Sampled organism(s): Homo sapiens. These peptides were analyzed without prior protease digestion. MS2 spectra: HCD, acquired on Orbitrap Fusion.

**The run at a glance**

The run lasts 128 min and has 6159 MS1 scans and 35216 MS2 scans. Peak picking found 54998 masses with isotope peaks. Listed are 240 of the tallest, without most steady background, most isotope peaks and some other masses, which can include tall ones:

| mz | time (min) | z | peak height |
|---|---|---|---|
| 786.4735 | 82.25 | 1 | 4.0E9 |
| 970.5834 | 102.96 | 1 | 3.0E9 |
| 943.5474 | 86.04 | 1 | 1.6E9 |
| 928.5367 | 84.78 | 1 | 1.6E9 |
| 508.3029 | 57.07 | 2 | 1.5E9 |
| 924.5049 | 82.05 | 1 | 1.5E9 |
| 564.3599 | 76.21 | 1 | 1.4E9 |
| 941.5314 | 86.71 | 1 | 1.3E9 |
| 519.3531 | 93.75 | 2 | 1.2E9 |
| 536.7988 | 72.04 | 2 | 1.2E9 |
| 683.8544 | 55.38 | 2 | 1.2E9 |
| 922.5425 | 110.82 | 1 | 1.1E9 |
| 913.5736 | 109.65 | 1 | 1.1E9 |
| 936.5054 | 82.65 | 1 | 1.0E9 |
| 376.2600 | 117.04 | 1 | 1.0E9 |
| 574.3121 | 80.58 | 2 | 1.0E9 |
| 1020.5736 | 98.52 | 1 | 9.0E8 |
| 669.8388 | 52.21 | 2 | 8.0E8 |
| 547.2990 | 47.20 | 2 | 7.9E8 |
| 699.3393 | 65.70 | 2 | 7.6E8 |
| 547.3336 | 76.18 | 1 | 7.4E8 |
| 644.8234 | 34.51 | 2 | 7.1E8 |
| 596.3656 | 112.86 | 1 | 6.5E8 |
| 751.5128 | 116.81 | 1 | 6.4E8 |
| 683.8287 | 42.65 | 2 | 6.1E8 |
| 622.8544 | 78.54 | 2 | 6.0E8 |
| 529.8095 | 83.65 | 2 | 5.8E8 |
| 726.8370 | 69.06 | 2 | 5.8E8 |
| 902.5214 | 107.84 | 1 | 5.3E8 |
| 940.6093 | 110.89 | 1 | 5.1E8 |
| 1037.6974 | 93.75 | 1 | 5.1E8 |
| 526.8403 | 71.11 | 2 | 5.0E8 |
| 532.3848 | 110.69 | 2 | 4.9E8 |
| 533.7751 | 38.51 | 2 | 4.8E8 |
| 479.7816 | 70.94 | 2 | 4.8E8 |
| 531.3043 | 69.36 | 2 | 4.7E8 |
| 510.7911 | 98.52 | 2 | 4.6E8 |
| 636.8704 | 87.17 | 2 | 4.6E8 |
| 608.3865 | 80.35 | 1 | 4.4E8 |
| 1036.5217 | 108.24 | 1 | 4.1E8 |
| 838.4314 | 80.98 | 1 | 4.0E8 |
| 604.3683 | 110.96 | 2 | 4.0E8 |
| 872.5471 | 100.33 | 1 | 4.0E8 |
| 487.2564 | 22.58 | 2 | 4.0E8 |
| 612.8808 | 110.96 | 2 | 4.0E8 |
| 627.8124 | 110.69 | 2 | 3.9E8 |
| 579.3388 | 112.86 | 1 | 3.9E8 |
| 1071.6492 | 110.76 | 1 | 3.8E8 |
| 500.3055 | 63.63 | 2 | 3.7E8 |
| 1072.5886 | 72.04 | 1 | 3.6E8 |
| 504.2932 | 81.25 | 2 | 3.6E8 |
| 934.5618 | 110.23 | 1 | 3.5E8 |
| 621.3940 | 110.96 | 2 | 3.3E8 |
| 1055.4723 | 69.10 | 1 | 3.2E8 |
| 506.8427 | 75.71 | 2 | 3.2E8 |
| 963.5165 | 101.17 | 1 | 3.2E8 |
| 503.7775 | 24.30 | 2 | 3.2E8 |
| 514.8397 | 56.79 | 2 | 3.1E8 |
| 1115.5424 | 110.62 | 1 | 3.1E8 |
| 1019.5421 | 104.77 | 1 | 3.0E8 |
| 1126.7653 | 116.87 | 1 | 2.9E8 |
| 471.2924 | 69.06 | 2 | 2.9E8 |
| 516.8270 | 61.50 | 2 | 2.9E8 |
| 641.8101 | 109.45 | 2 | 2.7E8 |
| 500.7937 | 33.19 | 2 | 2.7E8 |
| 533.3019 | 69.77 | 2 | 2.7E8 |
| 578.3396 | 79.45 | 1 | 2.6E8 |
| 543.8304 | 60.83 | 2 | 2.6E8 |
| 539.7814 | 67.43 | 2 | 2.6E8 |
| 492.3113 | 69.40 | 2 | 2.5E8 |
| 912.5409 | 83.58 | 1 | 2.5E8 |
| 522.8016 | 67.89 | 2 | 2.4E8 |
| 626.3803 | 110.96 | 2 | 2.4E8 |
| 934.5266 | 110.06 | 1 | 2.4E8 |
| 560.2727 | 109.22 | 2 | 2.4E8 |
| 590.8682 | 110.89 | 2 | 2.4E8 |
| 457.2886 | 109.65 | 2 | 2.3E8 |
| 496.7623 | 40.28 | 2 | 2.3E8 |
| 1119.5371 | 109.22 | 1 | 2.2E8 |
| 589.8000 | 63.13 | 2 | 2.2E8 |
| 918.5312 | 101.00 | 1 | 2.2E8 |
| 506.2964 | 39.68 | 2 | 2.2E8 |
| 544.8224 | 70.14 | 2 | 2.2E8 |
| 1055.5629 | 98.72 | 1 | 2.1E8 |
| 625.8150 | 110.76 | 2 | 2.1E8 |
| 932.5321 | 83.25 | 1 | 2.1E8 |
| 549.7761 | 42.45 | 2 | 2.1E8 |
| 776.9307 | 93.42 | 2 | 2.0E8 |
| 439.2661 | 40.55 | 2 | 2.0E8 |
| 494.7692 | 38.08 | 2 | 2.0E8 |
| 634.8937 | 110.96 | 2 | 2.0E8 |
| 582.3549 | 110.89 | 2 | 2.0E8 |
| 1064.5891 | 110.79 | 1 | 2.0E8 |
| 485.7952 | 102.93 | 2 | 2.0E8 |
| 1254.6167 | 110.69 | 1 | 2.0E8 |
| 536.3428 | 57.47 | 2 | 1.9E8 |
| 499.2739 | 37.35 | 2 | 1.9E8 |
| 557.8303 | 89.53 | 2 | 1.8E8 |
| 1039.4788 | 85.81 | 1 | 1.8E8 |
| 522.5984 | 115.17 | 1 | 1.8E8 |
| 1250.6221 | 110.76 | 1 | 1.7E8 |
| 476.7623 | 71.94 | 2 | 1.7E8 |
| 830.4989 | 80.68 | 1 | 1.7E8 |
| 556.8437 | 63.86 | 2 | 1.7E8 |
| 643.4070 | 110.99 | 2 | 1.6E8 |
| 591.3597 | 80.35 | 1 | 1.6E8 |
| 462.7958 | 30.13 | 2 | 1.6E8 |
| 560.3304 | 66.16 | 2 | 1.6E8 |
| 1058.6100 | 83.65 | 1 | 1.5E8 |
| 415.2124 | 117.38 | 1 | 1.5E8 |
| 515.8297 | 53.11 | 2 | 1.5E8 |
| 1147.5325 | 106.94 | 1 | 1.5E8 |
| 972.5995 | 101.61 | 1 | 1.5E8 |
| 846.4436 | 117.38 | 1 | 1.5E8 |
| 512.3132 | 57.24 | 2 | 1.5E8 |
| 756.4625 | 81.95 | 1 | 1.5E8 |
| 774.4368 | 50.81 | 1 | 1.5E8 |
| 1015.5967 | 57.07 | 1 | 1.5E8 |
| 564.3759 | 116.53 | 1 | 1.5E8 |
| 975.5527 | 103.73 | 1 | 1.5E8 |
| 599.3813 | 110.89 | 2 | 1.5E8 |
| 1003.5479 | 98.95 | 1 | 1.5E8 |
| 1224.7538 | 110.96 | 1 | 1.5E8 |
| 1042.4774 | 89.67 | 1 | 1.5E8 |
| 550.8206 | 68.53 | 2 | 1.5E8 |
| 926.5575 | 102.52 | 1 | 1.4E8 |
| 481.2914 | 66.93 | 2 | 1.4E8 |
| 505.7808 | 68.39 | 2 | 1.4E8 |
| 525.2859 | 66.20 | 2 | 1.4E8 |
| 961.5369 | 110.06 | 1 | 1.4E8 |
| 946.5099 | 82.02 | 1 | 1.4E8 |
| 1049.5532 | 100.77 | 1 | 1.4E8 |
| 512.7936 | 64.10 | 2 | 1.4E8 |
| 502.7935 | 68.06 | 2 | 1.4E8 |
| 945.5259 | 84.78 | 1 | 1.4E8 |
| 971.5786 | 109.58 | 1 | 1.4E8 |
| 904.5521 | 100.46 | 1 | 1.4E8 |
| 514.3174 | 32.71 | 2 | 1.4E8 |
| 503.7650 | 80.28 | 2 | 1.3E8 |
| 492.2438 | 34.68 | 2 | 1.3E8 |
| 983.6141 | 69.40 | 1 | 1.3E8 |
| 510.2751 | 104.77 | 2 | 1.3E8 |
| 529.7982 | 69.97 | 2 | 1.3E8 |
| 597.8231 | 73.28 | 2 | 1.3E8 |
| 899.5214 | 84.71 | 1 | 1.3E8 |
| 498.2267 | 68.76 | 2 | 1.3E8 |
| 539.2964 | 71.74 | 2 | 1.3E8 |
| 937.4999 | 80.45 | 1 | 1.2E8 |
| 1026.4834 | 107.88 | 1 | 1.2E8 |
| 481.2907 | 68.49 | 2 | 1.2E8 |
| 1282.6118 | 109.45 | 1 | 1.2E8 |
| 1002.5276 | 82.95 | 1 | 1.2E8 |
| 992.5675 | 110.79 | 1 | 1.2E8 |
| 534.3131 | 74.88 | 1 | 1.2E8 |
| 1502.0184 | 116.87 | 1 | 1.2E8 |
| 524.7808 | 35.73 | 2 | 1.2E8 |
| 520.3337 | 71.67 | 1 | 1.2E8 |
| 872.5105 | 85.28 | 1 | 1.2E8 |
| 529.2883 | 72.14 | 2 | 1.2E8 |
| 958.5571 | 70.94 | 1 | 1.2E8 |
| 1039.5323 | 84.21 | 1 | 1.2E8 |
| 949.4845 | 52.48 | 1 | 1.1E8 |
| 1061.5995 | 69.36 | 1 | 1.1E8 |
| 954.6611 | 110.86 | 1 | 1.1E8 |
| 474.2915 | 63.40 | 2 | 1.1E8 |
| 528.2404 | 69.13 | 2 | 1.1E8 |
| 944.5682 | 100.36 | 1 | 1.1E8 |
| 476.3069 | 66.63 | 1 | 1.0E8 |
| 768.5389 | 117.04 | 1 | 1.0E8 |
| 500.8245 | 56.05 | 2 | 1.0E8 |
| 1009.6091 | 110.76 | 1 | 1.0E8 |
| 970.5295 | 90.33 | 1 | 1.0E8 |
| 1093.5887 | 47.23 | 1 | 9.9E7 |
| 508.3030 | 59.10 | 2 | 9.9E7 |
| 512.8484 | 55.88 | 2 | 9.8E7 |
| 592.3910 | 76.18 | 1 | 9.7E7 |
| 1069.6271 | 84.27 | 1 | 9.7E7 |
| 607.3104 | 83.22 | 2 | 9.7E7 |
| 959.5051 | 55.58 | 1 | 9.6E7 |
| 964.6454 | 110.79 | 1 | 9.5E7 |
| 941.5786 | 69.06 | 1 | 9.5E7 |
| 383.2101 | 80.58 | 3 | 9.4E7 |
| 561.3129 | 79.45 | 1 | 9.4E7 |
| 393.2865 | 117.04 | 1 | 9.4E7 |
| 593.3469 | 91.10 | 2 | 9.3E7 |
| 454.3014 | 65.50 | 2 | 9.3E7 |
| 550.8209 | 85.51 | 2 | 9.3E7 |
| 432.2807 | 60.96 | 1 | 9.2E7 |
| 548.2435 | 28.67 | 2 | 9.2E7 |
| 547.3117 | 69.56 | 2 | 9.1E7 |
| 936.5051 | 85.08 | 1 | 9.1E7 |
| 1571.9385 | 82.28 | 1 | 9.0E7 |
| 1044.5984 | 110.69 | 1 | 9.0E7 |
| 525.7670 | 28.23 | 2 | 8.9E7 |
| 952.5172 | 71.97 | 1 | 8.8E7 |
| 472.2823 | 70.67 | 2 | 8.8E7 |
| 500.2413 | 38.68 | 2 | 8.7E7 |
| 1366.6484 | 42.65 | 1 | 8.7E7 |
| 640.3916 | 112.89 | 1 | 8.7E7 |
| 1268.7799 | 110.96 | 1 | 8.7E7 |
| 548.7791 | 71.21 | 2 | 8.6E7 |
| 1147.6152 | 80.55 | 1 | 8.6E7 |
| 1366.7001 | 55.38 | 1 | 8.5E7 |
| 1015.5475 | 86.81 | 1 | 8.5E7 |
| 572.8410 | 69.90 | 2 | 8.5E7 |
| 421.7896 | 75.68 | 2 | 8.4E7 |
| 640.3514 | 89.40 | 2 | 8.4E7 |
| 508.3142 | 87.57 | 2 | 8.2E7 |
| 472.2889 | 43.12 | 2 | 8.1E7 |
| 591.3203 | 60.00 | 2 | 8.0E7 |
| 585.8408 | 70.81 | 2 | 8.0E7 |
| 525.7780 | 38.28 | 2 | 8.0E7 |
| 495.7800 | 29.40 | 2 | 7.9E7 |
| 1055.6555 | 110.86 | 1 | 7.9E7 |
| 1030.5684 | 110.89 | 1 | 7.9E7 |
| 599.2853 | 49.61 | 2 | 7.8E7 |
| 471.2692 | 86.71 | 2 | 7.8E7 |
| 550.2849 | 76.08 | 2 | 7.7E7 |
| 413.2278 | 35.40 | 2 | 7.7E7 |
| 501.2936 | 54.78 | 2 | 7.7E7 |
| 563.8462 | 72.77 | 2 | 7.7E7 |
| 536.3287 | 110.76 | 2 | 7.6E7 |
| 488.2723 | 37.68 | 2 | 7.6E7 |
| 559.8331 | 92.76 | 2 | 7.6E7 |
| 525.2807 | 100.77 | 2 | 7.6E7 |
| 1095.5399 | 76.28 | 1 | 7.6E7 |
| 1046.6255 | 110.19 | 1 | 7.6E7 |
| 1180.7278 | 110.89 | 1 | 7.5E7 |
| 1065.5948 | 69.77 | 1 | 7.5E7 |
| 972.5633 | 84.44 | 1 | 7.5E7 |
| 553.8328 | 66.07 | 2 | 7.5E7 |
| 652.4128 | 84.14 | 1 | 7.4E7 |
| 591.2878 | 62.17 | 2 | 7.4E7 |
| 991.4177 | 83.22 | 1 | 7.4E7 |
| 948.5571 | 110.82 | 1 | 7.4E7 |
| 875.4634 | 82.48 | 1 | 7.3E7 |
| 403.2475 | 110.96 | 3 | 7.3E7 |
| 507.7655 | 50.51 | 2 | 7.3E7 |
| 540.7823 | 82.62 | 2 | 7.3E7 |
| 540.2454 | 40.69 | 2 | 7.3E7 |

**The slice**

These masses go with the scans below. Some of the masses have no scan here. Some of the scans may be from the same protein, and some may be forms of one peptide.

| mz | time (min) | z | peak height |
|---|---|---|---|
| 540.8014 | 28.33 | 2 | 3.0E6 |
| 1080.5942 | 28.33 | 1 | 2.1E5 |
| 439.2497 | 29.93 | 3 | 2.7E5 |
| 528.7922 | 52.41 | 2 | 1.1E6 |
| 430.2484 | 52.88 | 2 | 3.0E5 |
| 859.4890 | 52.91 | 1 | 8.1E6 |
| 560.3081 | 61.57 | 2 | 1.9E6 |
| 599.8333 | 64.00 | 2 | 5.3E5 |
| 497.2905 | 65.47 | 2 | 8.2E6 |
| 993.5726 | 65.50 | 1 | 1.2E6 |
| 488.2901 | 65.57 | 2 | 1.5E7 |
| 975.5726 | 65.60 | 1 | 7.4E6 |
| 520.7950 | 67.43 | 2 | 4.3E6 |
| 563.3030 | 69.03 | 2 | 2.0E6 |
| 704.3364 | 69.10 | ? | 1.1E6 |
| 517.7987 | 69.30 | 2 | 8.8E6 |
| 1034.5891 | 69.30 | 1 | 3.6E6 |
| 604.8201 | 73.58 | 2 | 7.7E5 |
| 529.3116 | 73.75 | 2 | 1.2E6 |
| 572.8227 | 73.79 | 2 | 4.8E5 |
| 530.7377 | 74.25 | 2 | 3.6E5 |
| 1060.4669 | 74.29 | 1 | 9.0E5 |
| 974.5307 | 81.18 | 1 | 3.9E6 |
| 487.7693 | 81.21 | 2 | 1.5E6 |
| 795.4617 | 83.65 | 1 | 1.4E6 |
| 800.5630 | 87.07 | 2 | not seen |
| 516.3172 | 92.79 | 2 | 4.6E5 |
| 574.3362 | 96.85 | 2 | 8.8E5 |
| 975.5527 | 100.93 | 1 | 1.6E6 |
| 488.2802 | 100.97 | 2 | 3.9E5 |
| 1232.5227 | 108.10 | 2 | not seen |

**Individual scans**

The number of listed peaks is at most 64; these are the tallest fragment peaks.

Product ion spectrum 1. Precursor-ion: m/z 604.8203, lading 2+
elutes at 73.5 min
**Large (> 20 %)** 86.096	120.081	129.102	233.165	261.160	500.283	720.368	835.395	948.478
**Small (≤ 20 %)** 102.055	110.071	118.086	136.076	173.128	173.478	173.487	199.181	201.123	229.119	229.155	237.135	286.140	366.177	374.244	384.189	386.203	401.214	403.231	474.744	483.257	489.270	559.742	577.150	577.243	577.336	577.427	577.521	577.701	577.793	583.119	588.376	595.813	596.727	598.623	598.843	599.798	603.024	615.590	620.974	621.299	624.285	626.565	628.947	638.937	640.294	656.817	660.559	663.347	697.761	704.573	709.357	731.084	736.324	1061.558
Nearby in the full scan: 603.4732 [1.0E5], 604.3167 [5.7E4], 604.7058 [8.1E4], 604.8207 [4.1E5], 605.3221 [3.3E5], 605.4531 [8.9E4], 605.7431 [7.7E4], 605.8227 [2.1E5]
Interpretation: FLIDGYPREV
Probability: 0.99
Could also be: nothing close
Source protein: Adenylate kinase isoenzyme 5 (AK5, Q9Y6K8) (or a close relative)
Peaks accounted for: Imm-L/I (86.096) | Imm-E (102.055) | y1 (118.086) | Imm-F (120.081) | Imm-Y (136.076) | y2-H2O (229.119) | a2 (233.165) | b2 (261.160) | int IDG (286.140) | b3 (374.244) | y3-NH3 (386.203) | y3 (403.231) | y8^2+ (474.744) | y4-NH3 (483.257) | b4 (489.270) | y4 (500.283) | p-H2O^2+ (595.813) | y5 (663.347) | b6 (709.357) | y6 (720.368) | y7 (835.395) | y8 (948.478) | y9 (1061.558)

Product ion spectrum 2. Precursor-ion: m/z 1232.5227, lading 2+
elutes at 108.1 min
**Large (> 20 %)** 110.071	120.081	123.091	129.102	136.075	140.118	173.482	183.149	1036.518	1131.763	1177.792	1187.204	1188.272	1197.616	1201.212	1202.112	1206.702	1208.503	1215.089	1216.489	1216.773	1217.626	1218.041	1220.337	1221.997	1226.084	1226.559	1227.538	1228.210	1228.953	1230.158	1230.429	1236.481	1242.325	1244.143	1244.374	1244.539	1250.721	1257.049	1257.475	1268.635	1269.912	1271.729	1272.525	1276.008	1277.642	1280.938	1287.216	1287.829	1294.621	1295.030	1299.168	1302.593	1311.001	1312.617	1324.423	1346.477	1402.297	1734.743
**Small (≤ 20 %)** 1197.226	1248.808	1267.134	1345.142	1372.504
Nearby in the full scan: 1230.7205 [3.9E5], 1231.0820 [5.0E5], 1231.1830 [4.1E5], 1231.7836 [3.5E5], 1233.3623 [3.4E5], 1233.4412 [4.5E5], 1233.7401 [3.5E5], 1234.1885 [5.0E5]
Interpretation: unassigned

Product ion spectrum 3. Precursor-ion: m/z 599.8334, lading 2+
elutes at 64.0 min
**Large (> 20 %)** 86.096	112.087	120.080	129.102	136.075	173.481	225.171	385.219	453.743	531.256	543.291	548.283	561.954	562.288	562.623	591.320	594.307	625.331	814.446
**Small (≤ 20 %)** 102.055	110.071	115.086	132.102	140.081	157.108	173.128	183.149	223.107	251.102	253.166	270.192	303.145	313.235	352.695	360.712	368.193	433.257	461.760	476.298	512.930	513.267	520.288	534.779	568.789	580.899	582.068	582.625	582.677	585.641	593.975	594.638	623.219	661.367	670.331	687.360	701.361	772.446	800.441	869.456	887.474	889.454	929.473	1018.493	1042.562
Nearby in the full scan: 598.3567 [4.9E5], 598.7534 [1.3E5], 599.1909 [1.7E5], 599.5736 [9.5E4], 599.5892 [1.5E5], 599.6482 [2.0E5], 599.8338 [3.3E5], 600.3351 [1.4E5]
Interpretation: RLDYRISYL
Probability: 0.99
Could also be: nothing close
Source protein: Inositol 1,4,5-trisphosphate-gated calcium channel ITPR3 (ITPR3, Q14573)
Peaks accounted for: Imm-L/I (86.096) | Imm-R-NH3 (112.087) | y1 (132.102) | Imm-Y (136.075) | int SY-CO (223.107) | int SY (251.102) | b2-NH3 (253.166) | b2 (270.192) | b5^2+ (352.695) | b3-NH3 (368.193) | b3 (385.219) | int YRI (433.257) | y8-NH3^2+ (513.267) | a4 (520.288) | b4-NH3 (531.256) | b4 (548.283) | p-NH3^2+ (591.320) | b5-NH3 (687.360) | b6-NH3 (800.441) | y6 (814.446) | b7-NH3 (887.474) | y7 (929.473) | y8 (1042.562)

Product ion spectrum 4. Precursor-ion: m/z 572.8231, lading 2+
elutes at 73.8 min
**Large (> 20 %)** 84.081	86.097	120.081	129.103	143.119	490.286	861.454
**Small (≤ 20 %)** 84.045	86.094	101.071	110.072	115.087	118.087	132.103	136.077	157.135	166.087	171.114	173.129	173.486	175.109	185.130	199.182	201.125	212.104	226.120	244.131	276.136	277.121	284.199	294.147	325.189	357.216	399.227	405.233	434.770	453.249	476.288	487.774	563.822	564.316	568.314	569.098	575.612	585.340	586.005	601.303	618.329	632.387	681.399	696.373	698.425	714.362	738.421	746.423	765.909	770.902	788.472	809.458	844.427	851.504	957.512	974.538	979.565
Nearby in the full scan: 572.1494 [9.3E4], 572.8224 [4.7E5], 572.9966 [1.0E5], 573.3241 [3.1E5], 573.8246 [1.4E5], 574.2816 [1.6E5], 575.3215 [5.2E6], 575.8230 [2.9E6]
Interpretation: GLIDKPNLQF
Probability: 0.99
Could also be: nothing close
Source protein: Polyphosphoinositide phosphatase (FIG4, Q92562)
Peaks accounted for: Imm-Q-NH3 (84.045) | Imm-K-NH3 (84.081) | Imm-L/I (86.097) | Imm-Q (101.071) | Imm-F (120.081) | a2 (143.119) | y1 (166.087) | b2 (171.114) | int PN (212.104) | int DK (244.131) | y2-H2O (276.136) | y2-NH3 (277.121) | b3 (284.199) | y2 (294.147) | int PNL (325.189) | int IDK (357.216) | b4 (399.227) | int PNLQ (453.249) | y8^2+ (487.774) | b9^2+ (490.286) | p-H2O^2+ (563.822) | p-NH3^2+ (564.316) | y5-NH3 (601.303) | y5 (618.329) | b7 (738.421) | y6 (746.423) | y7-NH3 (844.427) | b8 (851.504) | y7 (861.454) | y8-NH3 (957.512) | y8 (974.538) | b9 (979.565)

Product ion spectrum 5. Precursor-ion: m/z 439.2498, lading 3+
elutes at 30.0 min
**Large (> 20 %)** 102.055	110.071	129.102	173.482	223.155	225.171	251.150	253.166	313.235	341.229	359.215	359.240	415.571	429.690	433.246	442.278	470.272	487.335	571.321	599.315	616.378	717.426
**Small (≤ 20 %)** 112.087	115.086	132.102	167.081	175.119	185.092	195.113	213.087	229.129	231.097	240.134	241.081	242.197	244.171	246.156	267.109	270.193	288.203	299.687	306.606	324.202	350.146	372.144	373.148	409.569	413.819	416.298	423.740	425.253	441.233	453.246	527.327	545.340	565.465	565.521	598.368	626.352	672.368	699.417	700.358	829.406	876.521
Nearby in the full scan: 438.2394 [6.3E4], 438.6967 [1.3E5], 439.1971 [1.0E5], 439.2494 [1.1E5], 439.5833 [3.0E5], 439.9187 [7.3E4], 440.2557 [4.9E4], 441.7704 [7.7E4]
Interpretation: RLAEETEKLRA
Probability: 0.99
Could also be: nothing close
Source protein: Kinesin-like protein KIF15 (KIF15, Q9NS87)
Peaks accounted for: Imm-E (102.055) | Imm-R-NH3 (112.087) | int ET-H2O (213.087) | y2-NH3 (229.129) | int ET (231.097) | a2 (242.197) | y4^2+ (244.171) | y2 (246.156) | b2-NH3 (253.166) | b2 (270.193) | y5-H2O^2+ (299.687) | a3 (313.235) | b3-NH3 (324.202) | b3 (341.229) | y6^2+ (359.215) | y3 (359.240) | y7^2+ (423.740) | p-H2O^3+ (433.246) | a4 (442.278) | b4-NH3 (453.246) | b4 (470.272) | y4 (487.335) | int EKLR (527.327) | a5 (571.321) | y5-H2O (598.368) | b5 (599.315) | y5 (616.378) | a6 (672.368) | y6-H2O (699.417) | b6 (700.358) | y6 (717.426) | b7 (829.406)

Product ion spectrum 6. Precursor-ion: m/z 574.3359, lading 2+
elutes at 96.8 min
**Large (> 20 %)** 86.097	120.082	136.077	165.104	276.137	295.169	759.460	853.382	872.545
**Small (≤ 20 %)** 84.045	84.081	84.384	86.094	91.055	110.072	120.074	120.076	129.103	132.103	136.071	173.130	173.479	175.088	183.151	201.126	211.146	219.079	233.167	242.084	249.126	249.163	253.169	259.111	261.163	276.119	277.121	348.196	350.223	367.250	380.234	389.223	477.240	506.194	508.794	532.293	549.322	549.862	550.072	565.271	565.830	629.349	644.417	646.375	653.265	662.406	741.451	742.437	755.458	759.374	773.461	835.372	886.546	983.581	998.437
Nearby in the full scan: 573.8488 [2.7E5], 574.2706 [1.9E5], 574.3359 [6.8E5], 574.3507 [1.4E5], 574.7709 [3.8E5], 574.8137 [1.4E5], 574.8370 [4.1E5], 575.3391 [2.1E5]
Interpretation: FQLPIRFNL
Probability: 0.99
Could also be: nothing close
Source protein: Threonine--tRNA ligase 1, cytoplasmic (TARS1, P26639) (or a close relative)
Peaks accounted for: Imm-Q-NH3 (84.045) | Imm-L/I (86.097) | Imm-F (120.082) | y1 (132.103) | int LP-CO (183.151) | int LP (211.146) | b2-NH3 (259.111) | b2 (276.137) | int PIR (367.250) | y6^2+ (380.234) | b3 (389.223) | b8^2+ (508.794) | y4-NH3 (532.293) | y4 (549.322) | p-NH3^2+ (565.830) | y5 (662.406) | y6-NH3 (742.437) | b6 (755.458) | y6 (759.460) | y7 (872.545) | y8-NH3 (983.581)

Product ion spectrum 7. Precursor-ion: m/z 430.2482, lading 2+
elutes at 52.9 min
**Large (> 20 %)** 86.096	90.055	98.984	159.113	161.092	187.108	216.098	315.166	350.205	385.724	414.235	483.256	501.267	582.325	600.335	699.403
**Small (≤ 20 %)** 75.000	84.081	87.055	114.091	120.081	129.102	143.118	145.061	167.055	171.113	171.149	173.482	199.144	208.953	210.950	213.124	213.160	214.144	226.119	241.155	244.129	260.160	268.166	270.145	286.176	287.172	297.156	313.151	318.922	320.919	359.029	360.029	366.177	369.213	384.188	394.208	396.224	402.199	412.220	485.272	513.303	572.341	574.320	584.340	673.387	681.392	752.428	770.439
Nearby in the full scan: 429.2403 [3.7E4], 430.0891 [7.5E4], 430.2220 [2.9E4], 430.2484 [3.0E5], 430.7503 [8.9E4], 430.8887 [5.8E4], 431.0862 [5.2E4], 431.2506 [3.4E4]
Interpretation: SVVSGAVVAA
Probability: 0.99
Could also be: nothing close
Source protein: HLA class I histocompatibility antigen, alpha chain E (HLA-E, P13747)
Peaks accounted for: y1 (90.055) | int AV-CO (143.118) | int SG (145.061) | a2 (159.113) | y2 (161.092) | int AV (171.113) | int VV-CO (171.149) | b2 (187.108) | int VV (199.144) | int SGA (216.098) | int VSG-H2O (226.119) | int VSG (244.129) | y3 (260.160) | b3-H2O (268.166) | b3 (286.176) | int VSGA (315.166) | b5-H2O (412.220) | b6-H2O (483.256) | b6 (501.267) | a7 (572.341) | y7 (574.320) | b7-H2O (582.325) | b7 (600.335) | y8 (673.387) | b8-H2O (681.392) | b8 (699.403) | b9-H2O (752.428) | b9 (770.439)

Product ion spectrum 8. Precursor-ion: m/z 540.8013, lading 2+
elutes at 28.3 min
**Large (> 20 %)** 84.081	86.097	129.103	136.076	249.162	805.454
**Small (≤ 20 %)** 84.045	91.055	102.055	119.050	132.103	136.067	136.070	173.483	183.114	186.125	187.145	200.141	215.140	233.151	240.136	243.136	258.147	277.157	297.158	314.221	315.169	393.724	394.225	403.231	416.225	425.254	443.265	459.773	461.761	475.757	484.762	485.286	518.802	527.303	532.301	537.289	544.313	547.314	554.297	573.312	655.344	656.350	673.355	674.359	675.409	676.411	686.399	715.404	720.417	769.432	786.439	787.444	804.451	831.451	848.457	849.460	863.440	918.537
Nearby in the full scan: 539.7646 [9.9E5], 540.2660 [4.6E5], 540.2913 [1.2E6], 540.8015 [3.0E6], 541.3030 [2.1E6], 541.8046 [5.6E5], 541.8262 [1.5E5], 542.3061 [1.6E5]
Interpretation: YLEKGKETL
Probability: 0.99
Could also be: nothing close
Source protein: HLA class I histocompatibility antigen, alpha chain E (HLA-E, P13747)
Peaks accounted for: Imm-E-H2O (84.045) | Imm-K-NH3 (84.081) | Imm-L/I (86.097) | Imm-E (102.055) | y1 (132.103) | Imm-Y (136.076) | int KG (186.125) | y2-H2O (215.140) | y2 (233.151) | int EK-H2O (240.136) | int LE (243.136) | a2 (249.162) | int EK (258.147) | b2 (277.157) | int EKG-H2O (297.158) | int KGK (314.221) | int EKG (315.169) | y7-H2O^2+ (393.724) | int EKGK (443.265) | y5 (547.314) | b5-H2O (573.312) | y6 (675.409) | y7-H2O (786.439) | y7 (804.451) | b7 (848.457)

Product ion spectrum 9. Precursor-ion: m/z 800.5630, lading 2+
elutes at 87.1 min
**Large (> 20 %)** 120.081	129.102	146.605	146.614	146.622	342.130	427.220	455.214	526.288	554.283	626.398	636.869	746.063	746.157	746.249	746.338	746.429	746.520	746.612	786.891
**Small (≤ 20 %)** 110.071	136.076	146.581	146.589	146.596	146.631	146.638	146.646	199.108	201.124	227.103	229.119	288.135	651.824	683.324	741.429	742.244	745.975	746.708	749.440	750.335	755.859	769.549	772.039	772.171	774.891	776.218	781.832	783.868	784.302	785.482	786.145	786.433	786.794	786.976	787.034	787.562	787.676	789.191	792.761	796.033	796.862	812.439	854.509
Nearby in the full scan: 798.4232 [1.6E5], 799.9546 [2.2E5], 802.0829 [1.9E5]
Interpretation: unassigned

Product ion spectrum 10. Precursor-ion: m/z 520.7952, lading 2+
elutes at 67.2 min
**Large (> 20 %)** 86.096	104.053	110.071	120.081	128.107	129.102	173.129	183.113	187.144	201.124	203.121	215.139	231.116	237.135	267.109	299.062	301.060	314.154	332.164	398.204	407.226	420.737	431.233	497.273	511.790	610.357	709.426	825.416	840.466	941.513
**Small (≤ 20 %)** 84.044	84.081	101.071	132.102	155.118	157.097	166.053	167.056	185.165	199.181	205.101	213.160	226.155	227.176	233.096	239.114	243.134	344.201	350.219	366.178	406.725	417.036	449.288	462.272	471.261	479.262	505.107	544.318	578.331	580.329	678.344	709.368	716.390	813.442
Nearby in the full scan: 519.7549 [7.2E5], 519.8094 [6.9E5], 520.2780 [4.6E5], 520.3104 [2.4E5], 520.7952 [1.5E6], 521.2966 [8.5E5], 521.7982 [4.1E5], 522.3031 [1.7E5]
Interpretation: VTMVIVHEI
Probability: 0.99
Could also be: nothing close
Source protein: Thyrotropin-releasing hormone-degrading ectoenzyme (TRHDE, Q9UKU6)
Peaks accounted for: Imm-E-H2O (84.044) | Imm-L/I (86.096) | Imm-M (104.053) | Imm-H (110.071) | y1 (132.102) | a2 (173.129) | b2-H2O (183.113) | int VI-CO (185.165) | b2 (201.124) | int MV-CO (203.121) | int TM-CO (205.101) | int VI (213.160) | int MV (231.116) | int TM (233.096) | int VH (237.135) | int HE-CO (239.114) | y2-H2O (243.134) | int HE (267.109) | b3-H2O (314.154) | b3 (332.164) | int MVI (344.201) | int IVH (350.219) | int VHE (366.178) | y3 (398.204) | y7^2+ (420.737) | b4 (431.233) | int VIVH (449.288) | y8^2+ (471.261) | y4-H2O (479.262) | y4 (497.273) | p-H2O^2+ (511.790) | b5 (544.318) | y5 (610.357) | y6 (709.426) | y7 (840.466) | y8 (941.513)

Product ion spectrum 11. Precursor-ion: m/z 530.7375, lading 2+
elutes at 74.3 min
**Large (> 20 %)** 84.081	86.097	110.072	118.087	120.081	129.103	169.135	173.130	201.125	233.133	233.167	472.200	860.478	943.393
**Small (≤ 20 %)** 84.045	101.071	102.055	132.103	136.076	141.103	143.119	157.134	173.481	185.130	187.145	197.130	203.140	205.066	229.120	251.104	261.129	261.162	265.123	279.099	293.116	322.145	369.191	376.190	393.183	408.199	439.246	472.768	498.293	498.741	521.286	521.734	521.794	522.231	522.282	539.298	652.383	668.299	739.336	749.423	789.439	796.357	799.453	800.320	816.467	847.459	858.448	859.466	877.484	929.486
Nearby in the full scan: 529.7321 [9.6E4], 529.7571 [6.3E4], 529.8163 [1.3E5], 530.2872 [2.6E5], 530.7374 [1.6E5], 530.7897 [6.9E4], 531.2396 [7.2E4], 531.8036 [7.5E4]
Interpretation: FLDYEAGM[+15.9949]V
Probability: 0.99
Could also be: nothing close
Source protein: E3 ubiquitin-protein ligase TRIM21 (TRIM21, P19474)
Peaks accounted for: Imm-E-H2O (84.045) | Imm-L/I (86.097) | Imm-E (102.055) | y1 (118.087) | Imm-F (120.081) | Imm-Y (136.076) | y2-CH4SO (201.125) | a2 (233.167) | b2 (261.162) | y2 (265.123) | y3 (322.145) | b3 (376.190) | y4 (393.183) | p-CH4SO^2+ (498.741) | p-H2O^2+ (521.734) | y5 (522.231) | b5 (668.299) | b6 (739.336) | b7 (796.357) | y7 (800.320) | b8 (943.393)
Likely interfering peptide: M[+15.9949]LFLGLHNV, charge 2, m/z 530.29; its peaks: b2 (261.129) | y3 (369.191) | b3 (408.199) | b4 (521.286) | y5 (539.298) | y6 (652.383) | y7 (799.453)

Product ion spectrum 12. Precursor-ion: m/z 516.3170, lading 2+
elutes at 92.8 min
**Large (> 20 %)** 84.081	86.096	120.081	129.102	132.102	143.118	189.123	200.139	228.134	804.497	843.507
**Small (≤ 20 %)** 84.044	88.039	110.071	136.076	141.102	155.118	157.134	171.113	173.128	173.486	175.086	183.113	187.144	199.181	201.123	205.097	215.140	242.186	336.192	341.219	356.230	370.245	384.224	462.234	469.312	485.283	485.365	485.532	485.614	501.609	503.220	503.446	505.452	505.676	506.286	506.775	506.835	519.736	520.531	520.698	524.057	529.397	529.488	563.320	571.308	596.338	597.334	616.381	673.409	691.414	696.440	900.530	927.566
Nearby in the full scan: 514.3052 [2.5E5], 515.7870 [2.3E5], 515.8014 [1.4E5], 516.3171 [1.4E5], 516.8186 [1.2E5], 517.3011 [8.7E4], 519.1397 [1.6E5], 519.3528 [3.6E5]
Interpretation: NILKQVFGI
Probability: 0.99
Could also be: nothing close
Source protein: Inositol 1,4,5-trisphosphate-gated calcium channel ITPR3 (ITPR3, Q14573)
Peaks accounted for: Imm-Q-NH3 (84.044) | Imm-K-NH3 (84.081) | Imm-L/I (86.096) | Imm-F (120.081) | y1 (132.102) | y2-H2O (171.113) | y2 (189.123) | a2 (200.139) | int FG (205.097) | b2 (228.134) | int LK (242.186) | y3 (336.192) | b3 (341.219) | int KQV (356.230) | int LKQ (370.245) | b4 (469.312) | y5 (563.320) | y6 (691.414) | b6 (696.440) | y7 (804.497) | b7 (843.507) | b8 (900.530)

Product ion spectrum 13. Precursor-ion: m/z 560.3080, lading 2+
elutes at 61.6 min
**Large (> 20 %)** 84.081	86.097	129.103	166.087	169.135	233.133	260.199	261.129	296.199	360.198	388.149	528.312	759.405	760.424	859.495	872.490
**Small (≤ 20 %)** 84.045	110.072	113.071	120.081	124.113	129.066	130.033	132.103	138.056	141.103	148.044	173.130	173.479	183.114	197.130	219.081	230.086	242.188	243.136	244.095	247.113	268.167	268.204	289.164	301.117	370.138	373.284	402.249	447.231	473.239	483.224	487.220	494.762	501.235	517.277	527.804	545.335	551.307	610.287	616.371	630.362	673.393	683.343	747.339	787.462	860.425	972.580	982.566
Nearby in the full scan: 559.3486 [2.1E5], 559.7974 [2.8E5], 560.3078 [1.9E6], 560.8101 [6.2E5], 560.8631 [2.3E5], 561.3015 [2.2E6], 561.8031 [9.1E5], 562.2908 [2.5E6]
Interpretation: M[+15.9949]LVSGAGDIKL
Probability: 0.99
Could also be: nothing close
Source protein: T-complex protein 1 subunit zeta (CCT6A, P40227) (or a close relative)
Peaks accounted for: Imm-K-NH3 (84.081) | Imm-L/I (86.097) | int GA (129.066) | y1 (132.103) | b2-CH4SO (197.130) | a2 (233.133) | y2-H2O (242.188) | int AGD (244.095) | y2 (260.199) | b2 (261.129) | b3-CH4SO (296.199) | int GAGD (301.117) | b3 (360.198) | y3 (373.284) | b4 (447.231) | b10^2+ (494.762) | y5-NH3 (528.312) | y5 (545.335) | p-H2O^2+ (551.307) | y6 (616.371) | y7 (673.393) | b8-CH4SO (683.343) | b8 (747.339) | y8 (760.424) | y9 (859.495) | b9 (860.425) | y10 (972.580)

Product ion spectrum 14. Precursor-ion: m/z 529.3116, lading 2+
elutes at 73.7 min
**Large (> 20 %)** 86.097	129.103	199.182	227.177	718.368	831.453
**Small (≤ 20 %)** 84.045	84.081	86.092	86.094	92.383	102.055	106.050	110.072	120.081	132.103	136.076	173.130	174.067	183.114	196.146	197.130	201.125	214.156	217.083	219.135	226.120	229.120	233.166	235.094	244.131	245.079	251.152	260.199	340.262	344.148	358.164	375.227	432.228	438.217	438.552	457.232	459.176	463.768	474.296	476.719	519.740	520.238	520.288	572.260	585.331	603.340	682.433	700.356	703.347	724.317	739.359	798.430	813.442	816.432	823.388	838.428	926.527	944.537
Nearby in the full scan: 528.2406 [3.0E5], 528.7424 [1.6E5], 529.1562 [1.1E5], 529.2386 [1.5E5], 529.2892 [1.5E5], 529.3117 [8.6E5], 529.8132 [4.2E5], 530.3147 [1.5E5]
Interpretation: ILIDEVDKI
Probability: 0.99
Could also be: nothing close
Source protein: Lon protease homolog, mitochondrial (LONP1, P36776)
Peaks accounted for: Imm-E-H2O (84.045) | Imm-K-NH3 (84.081) | Imm-L/I (86.097) | Imm-E (102.055) | y1 (132.103) | a2 (199.182) | int ID-CO (201.125) | int DE-CO (217.083) | b2 (227.177) | int ID (229.120) | int DK (244.131) | int DE (245.079) | y2 (260.199) | b3 (340.262) | int DEV (344.148) | int IDE (358.164) | y3 (375.227) | int IDEV (457.232) | int DEVD (459.176) | b8^2+ (463.768) | y4 (474.296) | y5-H2O (585.331) | y5 (603.340) | y6-H2O (700.356) | y6 (718.368) | b7 (798.430) | y7-H2O (813.442) | y7 (831.453) | b8 (926.527) | y8 (944.537)

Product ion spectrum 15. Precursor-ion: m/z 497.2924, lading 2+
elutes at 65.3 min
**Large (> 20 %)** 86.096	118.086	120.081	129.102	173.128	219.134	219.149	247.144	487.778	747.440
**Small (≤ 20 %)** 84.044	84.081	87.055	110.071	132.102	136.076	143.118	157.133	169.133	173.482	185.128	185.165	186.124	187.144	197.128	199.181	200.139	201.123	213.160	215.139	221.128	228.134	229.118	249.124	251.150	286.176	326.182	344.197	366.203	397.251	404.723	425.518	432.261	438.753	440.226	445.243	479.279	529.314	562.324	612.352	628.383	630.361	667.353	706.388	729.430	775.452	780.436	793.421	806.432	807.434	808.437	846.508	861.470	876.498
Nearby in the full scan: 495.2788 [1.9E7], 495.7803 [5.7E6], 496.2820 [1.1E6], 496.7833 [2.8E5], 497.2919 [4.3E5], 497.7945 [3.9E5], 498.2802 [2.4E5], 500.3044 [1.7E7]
Interpretation: FVGKPVFTV
Probability: 0.99
Could also be: nothing close
Source protein: Lon protease homolog, mitochondrial (LONP1, P36776)
Peaks accounted for: Imm-K-NH3 (84.081) | y1 (118.086) | Imm-F (120.081) | int PV-CO (169.133) | int GK (186.124) | int PV (197.128) | y2-H2O (201.123) | y2 (219.134) | a2 (219.149) | int FT-CO (221.128) | b2 (247.144) | int FT (249.124) | int PVF (344.197) | y3 (366.203) | b4 (432.261) | b8^2+ (438.753) | int PVFT (445.243) | b5 (529.314) | y5 (562.324) | b6 (628.383) | y7-H2O (729.430) | y7 (747.440) | b7 (775.452) | y8 (846.508) | b8 (876.498)
Likely interfering peptide: VLLNINHGL, charge 2, m/z 496.80; its peaks: y1 (132.102) | b2 (213.160) | y3 (326.182) | y4 (440.226) | y6 (667.353) | y7 (780.436)

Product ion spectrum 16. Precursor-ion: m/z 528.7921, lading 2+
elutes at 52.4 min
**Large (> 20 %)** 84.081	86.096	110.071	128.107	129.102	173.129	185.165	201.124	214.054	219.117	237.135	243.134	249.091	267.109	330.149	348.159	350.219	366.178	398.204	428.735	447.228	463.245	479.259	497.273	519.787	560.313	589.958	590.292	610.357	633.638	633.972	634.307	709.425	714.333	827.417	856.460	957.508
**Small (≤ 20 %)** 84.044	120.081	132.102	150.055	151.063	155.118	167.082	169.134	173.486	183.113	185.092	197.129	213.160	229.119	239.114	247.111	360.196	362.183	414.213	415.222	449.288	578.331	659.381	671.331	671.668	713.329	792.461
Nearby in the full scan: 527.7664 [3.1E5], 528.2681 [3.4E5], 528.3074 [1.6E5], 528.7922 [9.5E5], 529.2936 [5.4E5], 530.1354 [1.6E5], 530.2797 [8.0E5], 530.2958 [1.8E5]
Relative to scan 10, the neutral mass is about 15.99 Da heavier. Shared peaks include that scan's b2, y1, y3, y4, y5 and y6. Shifted by that mass, divided by the ion's charge: that scan's b3 to 348.159, b4 to 447.228, b5 to 560.313, y7 to 856.460, y7^2+ to 428.735.
Interpretation: VTM[+15.9949]VIVHEI
Probability: 0.99
Could also be: nothing close
Source protein: Thyrotropin-releasing hormone-degrading ectoenzyme (TRHDE, Q9UKU6)
Peaks accounted for: Imm-E-H2O (84.044) | Imm-L/I (86.096) | Imm-H (110.071) | y1 (132.102) | a2 (173.129) | b2-H2O (183.113) | int VI-CO (185.165) | b2 (201.124) | int VI (213.160) | int M[+15.9949]V-CO (219.117) | int VH (237.135) | int HE-CO (239.114) | y2-H2O (243.134) | int M[+15.9949]V (247.111) | int TM[+15.9949] (249.091) | int HE (267.109) | b3-H2O (330.149) | b3 (348.159) | int IVH (350.219) | int M[+15.9949]VI (360.196) | int VHE (366.178) | y3 (398.204) | y7^2+ (428.735) | b4 (447.228) | int VIVH (449.288) | b8^2+ (463.245) | y8^2+ (479.259) | y4 (497.273) | p-H2O^2+ (519.787) | b5 (560.313) | y5 (610.357) | b6 (659.381) | y6 (709.425) | y7-CH4SO (792.461) | y7 (856.460) | y8 (957.508)

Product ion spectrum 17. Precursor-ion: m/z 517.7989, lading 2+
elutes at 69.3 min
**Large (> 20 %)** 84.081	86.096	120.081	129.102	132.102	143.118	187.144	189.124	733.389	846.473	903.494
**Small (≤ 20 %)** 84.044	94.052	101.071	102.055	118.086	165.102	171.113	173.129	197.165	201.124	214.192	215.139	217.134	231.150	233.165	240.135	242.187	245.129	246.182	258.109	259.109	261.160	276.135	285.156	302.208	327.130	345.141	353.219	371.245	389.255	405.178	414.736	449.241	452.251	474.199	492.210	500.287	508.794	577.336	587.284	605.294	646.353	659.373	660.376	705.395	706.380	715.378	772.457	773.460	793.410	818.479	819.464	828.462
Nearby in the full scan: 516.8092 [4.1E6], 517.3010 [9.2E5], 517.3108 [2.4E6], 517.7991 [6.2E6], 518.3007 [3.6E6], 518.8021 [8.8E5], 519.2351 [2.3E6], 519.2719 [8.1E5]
Interpretation: KIFQESIGL
Probability: 0.99
Could also be: nothing close
Source protein: Inositol 1,4,5-trisphosphate-gated calcium channel ITPR3 (ITPR3, Q14573)
Peaks accounted for: Imm-E-H2O (84.044) | Imm-K-NH3 (84.081) | Imm-L/I (86.096) | Imm-Q (101.071) | Imm-E (102.055) | Imm-F (120.081) | y1 (132.102) | y2-H2O (171.113) | int SI-CO (173.129) | y2 (189.124) | int SI (201.124) | a2 (214.192) | int IF-CO (233.165) | b2 (242.187) | int QE (258.109) | int IF (261.160) | int FQ (276.135) | y3 (302.208) | int QES-H2O (327.130) | int QES (345.141) | b3-H2O (371.245) | b3 (389.255) | int FQE (405.178) | b7-H2O^2+ (414.736) | b8^2+ (452.251) | int FQES (492.210) | b4-NH3 (500.287) | p-H2O^2+ (508.794) | b5 (646.353) | a6 (705.395) | b6-H2O (715.378) | b6 (733.389) | y7 (793.410) | a7 (818.479) | b7-H2O (828.462) | b7 (846.473) | b8 (903.494)

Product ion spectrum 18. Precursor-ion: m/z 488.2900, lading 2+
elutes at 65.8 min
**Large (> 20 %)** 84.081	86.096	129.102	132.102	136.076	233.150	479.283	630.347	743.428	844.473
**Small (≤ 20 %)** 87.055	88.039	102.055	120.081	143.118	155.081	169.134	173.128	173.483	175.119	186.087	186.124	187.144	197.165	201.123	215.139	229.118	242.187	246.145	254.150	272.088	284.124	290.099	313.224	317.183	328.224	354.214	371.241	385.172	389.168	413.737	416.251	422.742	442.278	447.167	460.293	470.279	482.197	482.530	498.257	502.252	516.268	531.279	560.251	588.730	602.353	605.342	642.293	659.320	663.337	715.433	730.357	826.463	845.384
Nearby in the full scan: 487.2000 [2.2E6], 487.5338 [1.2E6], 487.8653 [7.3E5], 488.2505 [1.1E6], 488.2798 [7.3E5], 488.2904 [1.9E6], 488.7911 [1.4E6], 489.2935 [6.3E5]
Interpretation: KLSSDVLTL
Probability: 0.99
Could also be: nothing close
Source protein: Lon protease homolog, mitochondrial (LONP1, P36776)
Peaks accounted for: Imm-K-NH3 (84.081) | Imm-L/I (86.096) | Imm-D (88.039) | y1 (132.102) | int LS-CO (173.128) | int LS (201.123) | y2-H2O (215.139) | y2 (233.150) | b2 (242.187) | int SSD-H2O (272.088) | int SSD (290.099) | y3-H2O (328.224) | int SSDV (389.168) | b8-H2O^2+ (413.737) | b4 (416.251) | b8^2+ (422.742) | p-H2O^2+ (479.283) | b5 (531.279) | a6 (602.353) | b6 (630.347) | a7 (715.433) | b7 (743.428) | b8-H2O (826.463) | b8 (844.473)
Likely interfering peptide: KLAFPGETL, charge 2, m/z 488.28; its peaks: b3 (313.224) | b4 (460.293) | y5 (516.268) | y6 (663.337)

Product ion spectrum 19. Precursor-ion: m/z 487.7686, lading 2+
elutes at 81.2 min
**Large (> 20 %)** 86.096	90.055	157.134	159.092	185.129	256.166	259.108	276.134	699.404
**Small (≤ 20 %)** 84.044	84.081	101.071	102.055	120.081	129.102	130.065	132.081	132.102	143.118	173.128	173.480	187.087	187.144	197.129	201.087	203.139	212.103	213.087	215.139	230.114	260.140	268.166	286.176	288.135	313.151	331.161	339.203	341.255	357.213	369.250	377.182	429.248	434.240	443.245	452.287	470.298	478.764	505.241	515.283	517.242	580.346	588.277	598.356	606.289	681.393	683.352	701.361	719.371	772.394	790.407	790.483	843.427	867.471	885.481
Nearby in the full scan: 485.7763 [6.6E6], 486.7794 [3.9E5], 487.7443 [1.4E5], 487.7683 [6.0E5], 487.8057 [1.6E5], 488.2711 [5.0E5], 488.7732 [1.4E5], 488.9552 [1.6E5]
Interpretation: ALALTQTWA
Probability: 0.99
Could also be: nothing close
Source protein: HLA class I histocompatibility antigen, alpha chain E (HLA-E, P13747) (or a close relative)
Peaks accounted for: Imm-Q-NH3 (84.044) | Imm-L/I (86.096) | y1 (90.055) | Imm-Q (101.071) | a2 (157.134) | Imm-W (159.092) | b2 (185.129) | int LT-CO (187.144) | int LT-H2O (197.129) | int TQ-H2O (212.103) | int LT (215.139) | int TQ (230.114) | b3 (256.166) | int TW-CO (260.140) | int ALT-H2O (268.166) | y2 (276.134) | int ALT (286.176) | int TW (288.135) | int TQT-H2O (313.151) | int TQT (331.161) | a4 (341.255) | b4 (369.250) | y3 (377.182) | b5-H2O (452.287) | b5 (470.298) | p-H2O^2+ (478.764) | y4 (505.241) | int TQTW (517.242) | b6-H2O (580.346) | y5-H2O (588.277) | b6 (598.356) | y5 (606.289) | b7-H2O (681.393) | b7 (699.404) | y6-H2O (701.361) | y6 (719.371) | y7-H2O (772.394) | y7 (790.407) | b8-H2O (867.471) | b8 (885.481)

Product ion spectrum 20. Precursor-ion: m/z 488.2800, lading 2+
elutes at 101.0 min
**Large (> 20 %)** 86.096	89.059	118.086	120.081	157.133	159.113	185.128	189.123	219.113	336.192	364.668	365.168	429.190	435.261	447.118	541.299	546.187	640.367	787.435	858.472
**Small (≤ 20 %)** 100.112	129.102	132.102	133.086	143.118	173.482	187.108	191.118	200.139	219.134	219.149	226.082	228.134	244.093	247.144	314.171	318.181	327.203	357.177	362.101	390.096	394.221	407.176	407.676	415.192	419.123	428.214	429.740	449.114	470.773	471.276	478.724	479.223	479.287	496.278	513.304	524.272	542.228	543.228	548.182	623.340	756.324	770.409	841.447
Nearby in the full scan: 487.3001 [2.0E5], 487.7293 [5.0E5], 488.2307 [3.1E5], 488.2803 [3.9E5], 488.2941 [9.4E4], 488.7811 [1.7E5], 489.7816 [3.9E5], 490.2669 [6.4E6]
Interpretation: ALENIVFAV
Probability: 0.99
Could also be: nothing close
Source protein: All trans-polyprenyl-diphosphate synthase PDSS2 (PDSS2, Q86YH6)
Peaks accounted for: Imm-L/I (86.096) | y1 (118.086) | Imm-F (120.081) | a2 (157.133) | b2 (185.128) | y2 (189.123) | int FA-CO (191.118) | int NI-CO (200.139) | int FA (219.113) | int VF-CO (219.149) | int EN-H2O (226.082) | int NI (228.134) | int EN (244.093) | int VF (247.144) | b3 (314.171) | y3-H2O (318.181) | int NIV (327.203) | y3 (336.192) | int LEN (357.177) | b4 (428.214) | y4 (435.261) | a5 (513.304) | b5-NH3 (524.272) | b5 (541.299) | b6-NH3 (623.340) | b6 (640.367) | b7-NH3 (770.409) | b7 (787.435) | b8-NH3 (841.447) | b8 (858.472)

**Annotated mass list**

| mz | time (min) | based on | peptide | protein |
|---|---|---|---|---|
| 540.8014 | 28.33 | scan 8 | YLEKGKETL | HLA-E |
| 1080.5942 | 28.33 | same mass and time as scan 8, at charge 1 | YLEKGKETL | HLA-E |
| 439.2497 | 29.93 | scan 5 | RLAEETEKLRA | KIF15 |
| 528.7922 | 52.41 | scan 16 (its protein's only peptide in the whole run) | VTM[+15.9949]VIVHEI | TRHDE (rests on one peptide) |
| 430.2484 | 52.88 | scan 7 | SVVSGAVVAA | HLA-E |
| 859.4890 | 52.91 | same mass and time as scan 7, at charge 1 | SVVSGAVVAA | HLA-E |
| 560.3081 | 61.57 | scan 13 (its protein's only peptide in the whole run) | M[+15.9949]LVSGAGDIKL | CCT6A (or a close relative) (rests on one peptide) |
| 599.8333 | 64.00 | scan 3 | RLDYRISYL | ITPR3 |
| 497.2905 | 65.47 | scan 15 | FVGKPVFTV | LONP1 |
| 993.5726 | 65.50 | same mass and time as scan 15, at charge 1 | FVGKPVFTV | LONP1 |
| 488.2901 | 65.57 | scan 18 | KLSSDVLTL | LONP1 |
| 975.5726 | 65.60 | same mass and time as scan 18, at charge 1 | KLSSDVLTL | LONP1 |
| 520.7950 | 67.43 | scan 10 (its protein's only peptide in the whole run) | VTMVIVHEI | TRHDE (rests on one peptide) |
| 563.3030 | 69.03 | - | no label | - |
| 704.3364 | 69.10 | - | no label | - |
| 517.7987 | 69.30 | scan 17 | KIFQESIGL | ITPR3 |
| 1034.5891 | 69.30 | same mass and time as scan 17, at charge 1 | KIFQESIGL | ITPR3 |
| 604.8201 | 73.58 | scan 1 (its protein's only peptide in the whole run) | FLIDGYPREV | AK5 (or a close relative) (rests on one peptide) |
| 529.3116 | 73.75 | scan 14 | ILIDEVDKI | LONP1 |
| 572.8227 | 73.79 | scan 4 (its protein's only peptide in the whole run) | GLIDKPNLQF | FIG4 (rests on one peptide) |
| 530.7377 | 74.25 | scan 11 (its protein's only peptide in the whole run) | FLDYEAGM[+15.9949]V | TRIM21 (rests on one peptide) |
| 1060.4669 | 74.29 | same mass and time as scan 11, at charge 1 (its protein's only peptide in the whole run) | FLDYEAGM[+15.9949]V | TRIM21 (rests on one peptide) |
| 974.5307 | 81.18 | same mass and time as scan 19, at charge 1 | ALALTQTWA | HLA-E (or a close relative) |
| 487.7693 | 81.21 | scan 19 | ALALTQTWA | HLA-E (or a close relative) |
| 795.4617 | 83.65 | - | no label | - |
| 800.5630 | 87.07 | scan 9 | no label | - |
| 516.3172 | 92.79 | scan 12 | NILKQVFGI | ITPR3 |
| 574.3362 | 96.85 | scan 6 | FQLPIRFNL | TARS1 (or a close relative) |
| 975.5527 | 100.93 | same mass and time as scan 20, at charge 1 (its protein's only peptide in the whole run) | ALENIVFAV | PDSS2 (rests on one peptide) |
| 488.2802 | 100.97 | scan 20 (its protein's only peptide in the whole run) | ALENIVFAV | PDSS2 (rests on one peptide) |
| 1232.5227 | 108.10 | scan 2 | no label | - |

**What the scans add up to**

- Scans 3, 12 and 17: 3 peptides of Inositol 1,4,5-trisphosphate-gated calcium channel ITPR3 (ITPR3, Q14573). These scans cover residues 513-521, 982-990 and 1748-1756 of its 2671 residues.
- Scans 7, 8 and 19: 3 peptides of HLA class I histocompatibility antigen, alpha chain E (HLA-E, P13747). These scans cover residues 13-21, 192-200 and 317-326 of its 358 residues. 1 of the peptides could also come from a close relative.
- Scans 14, 15 and 18: 3 peptides of Lon protease homolog, mitochondrial (LONP1, P36776). These scans cover residues 587-595, 690-698 and 745-753 of its 959 residues.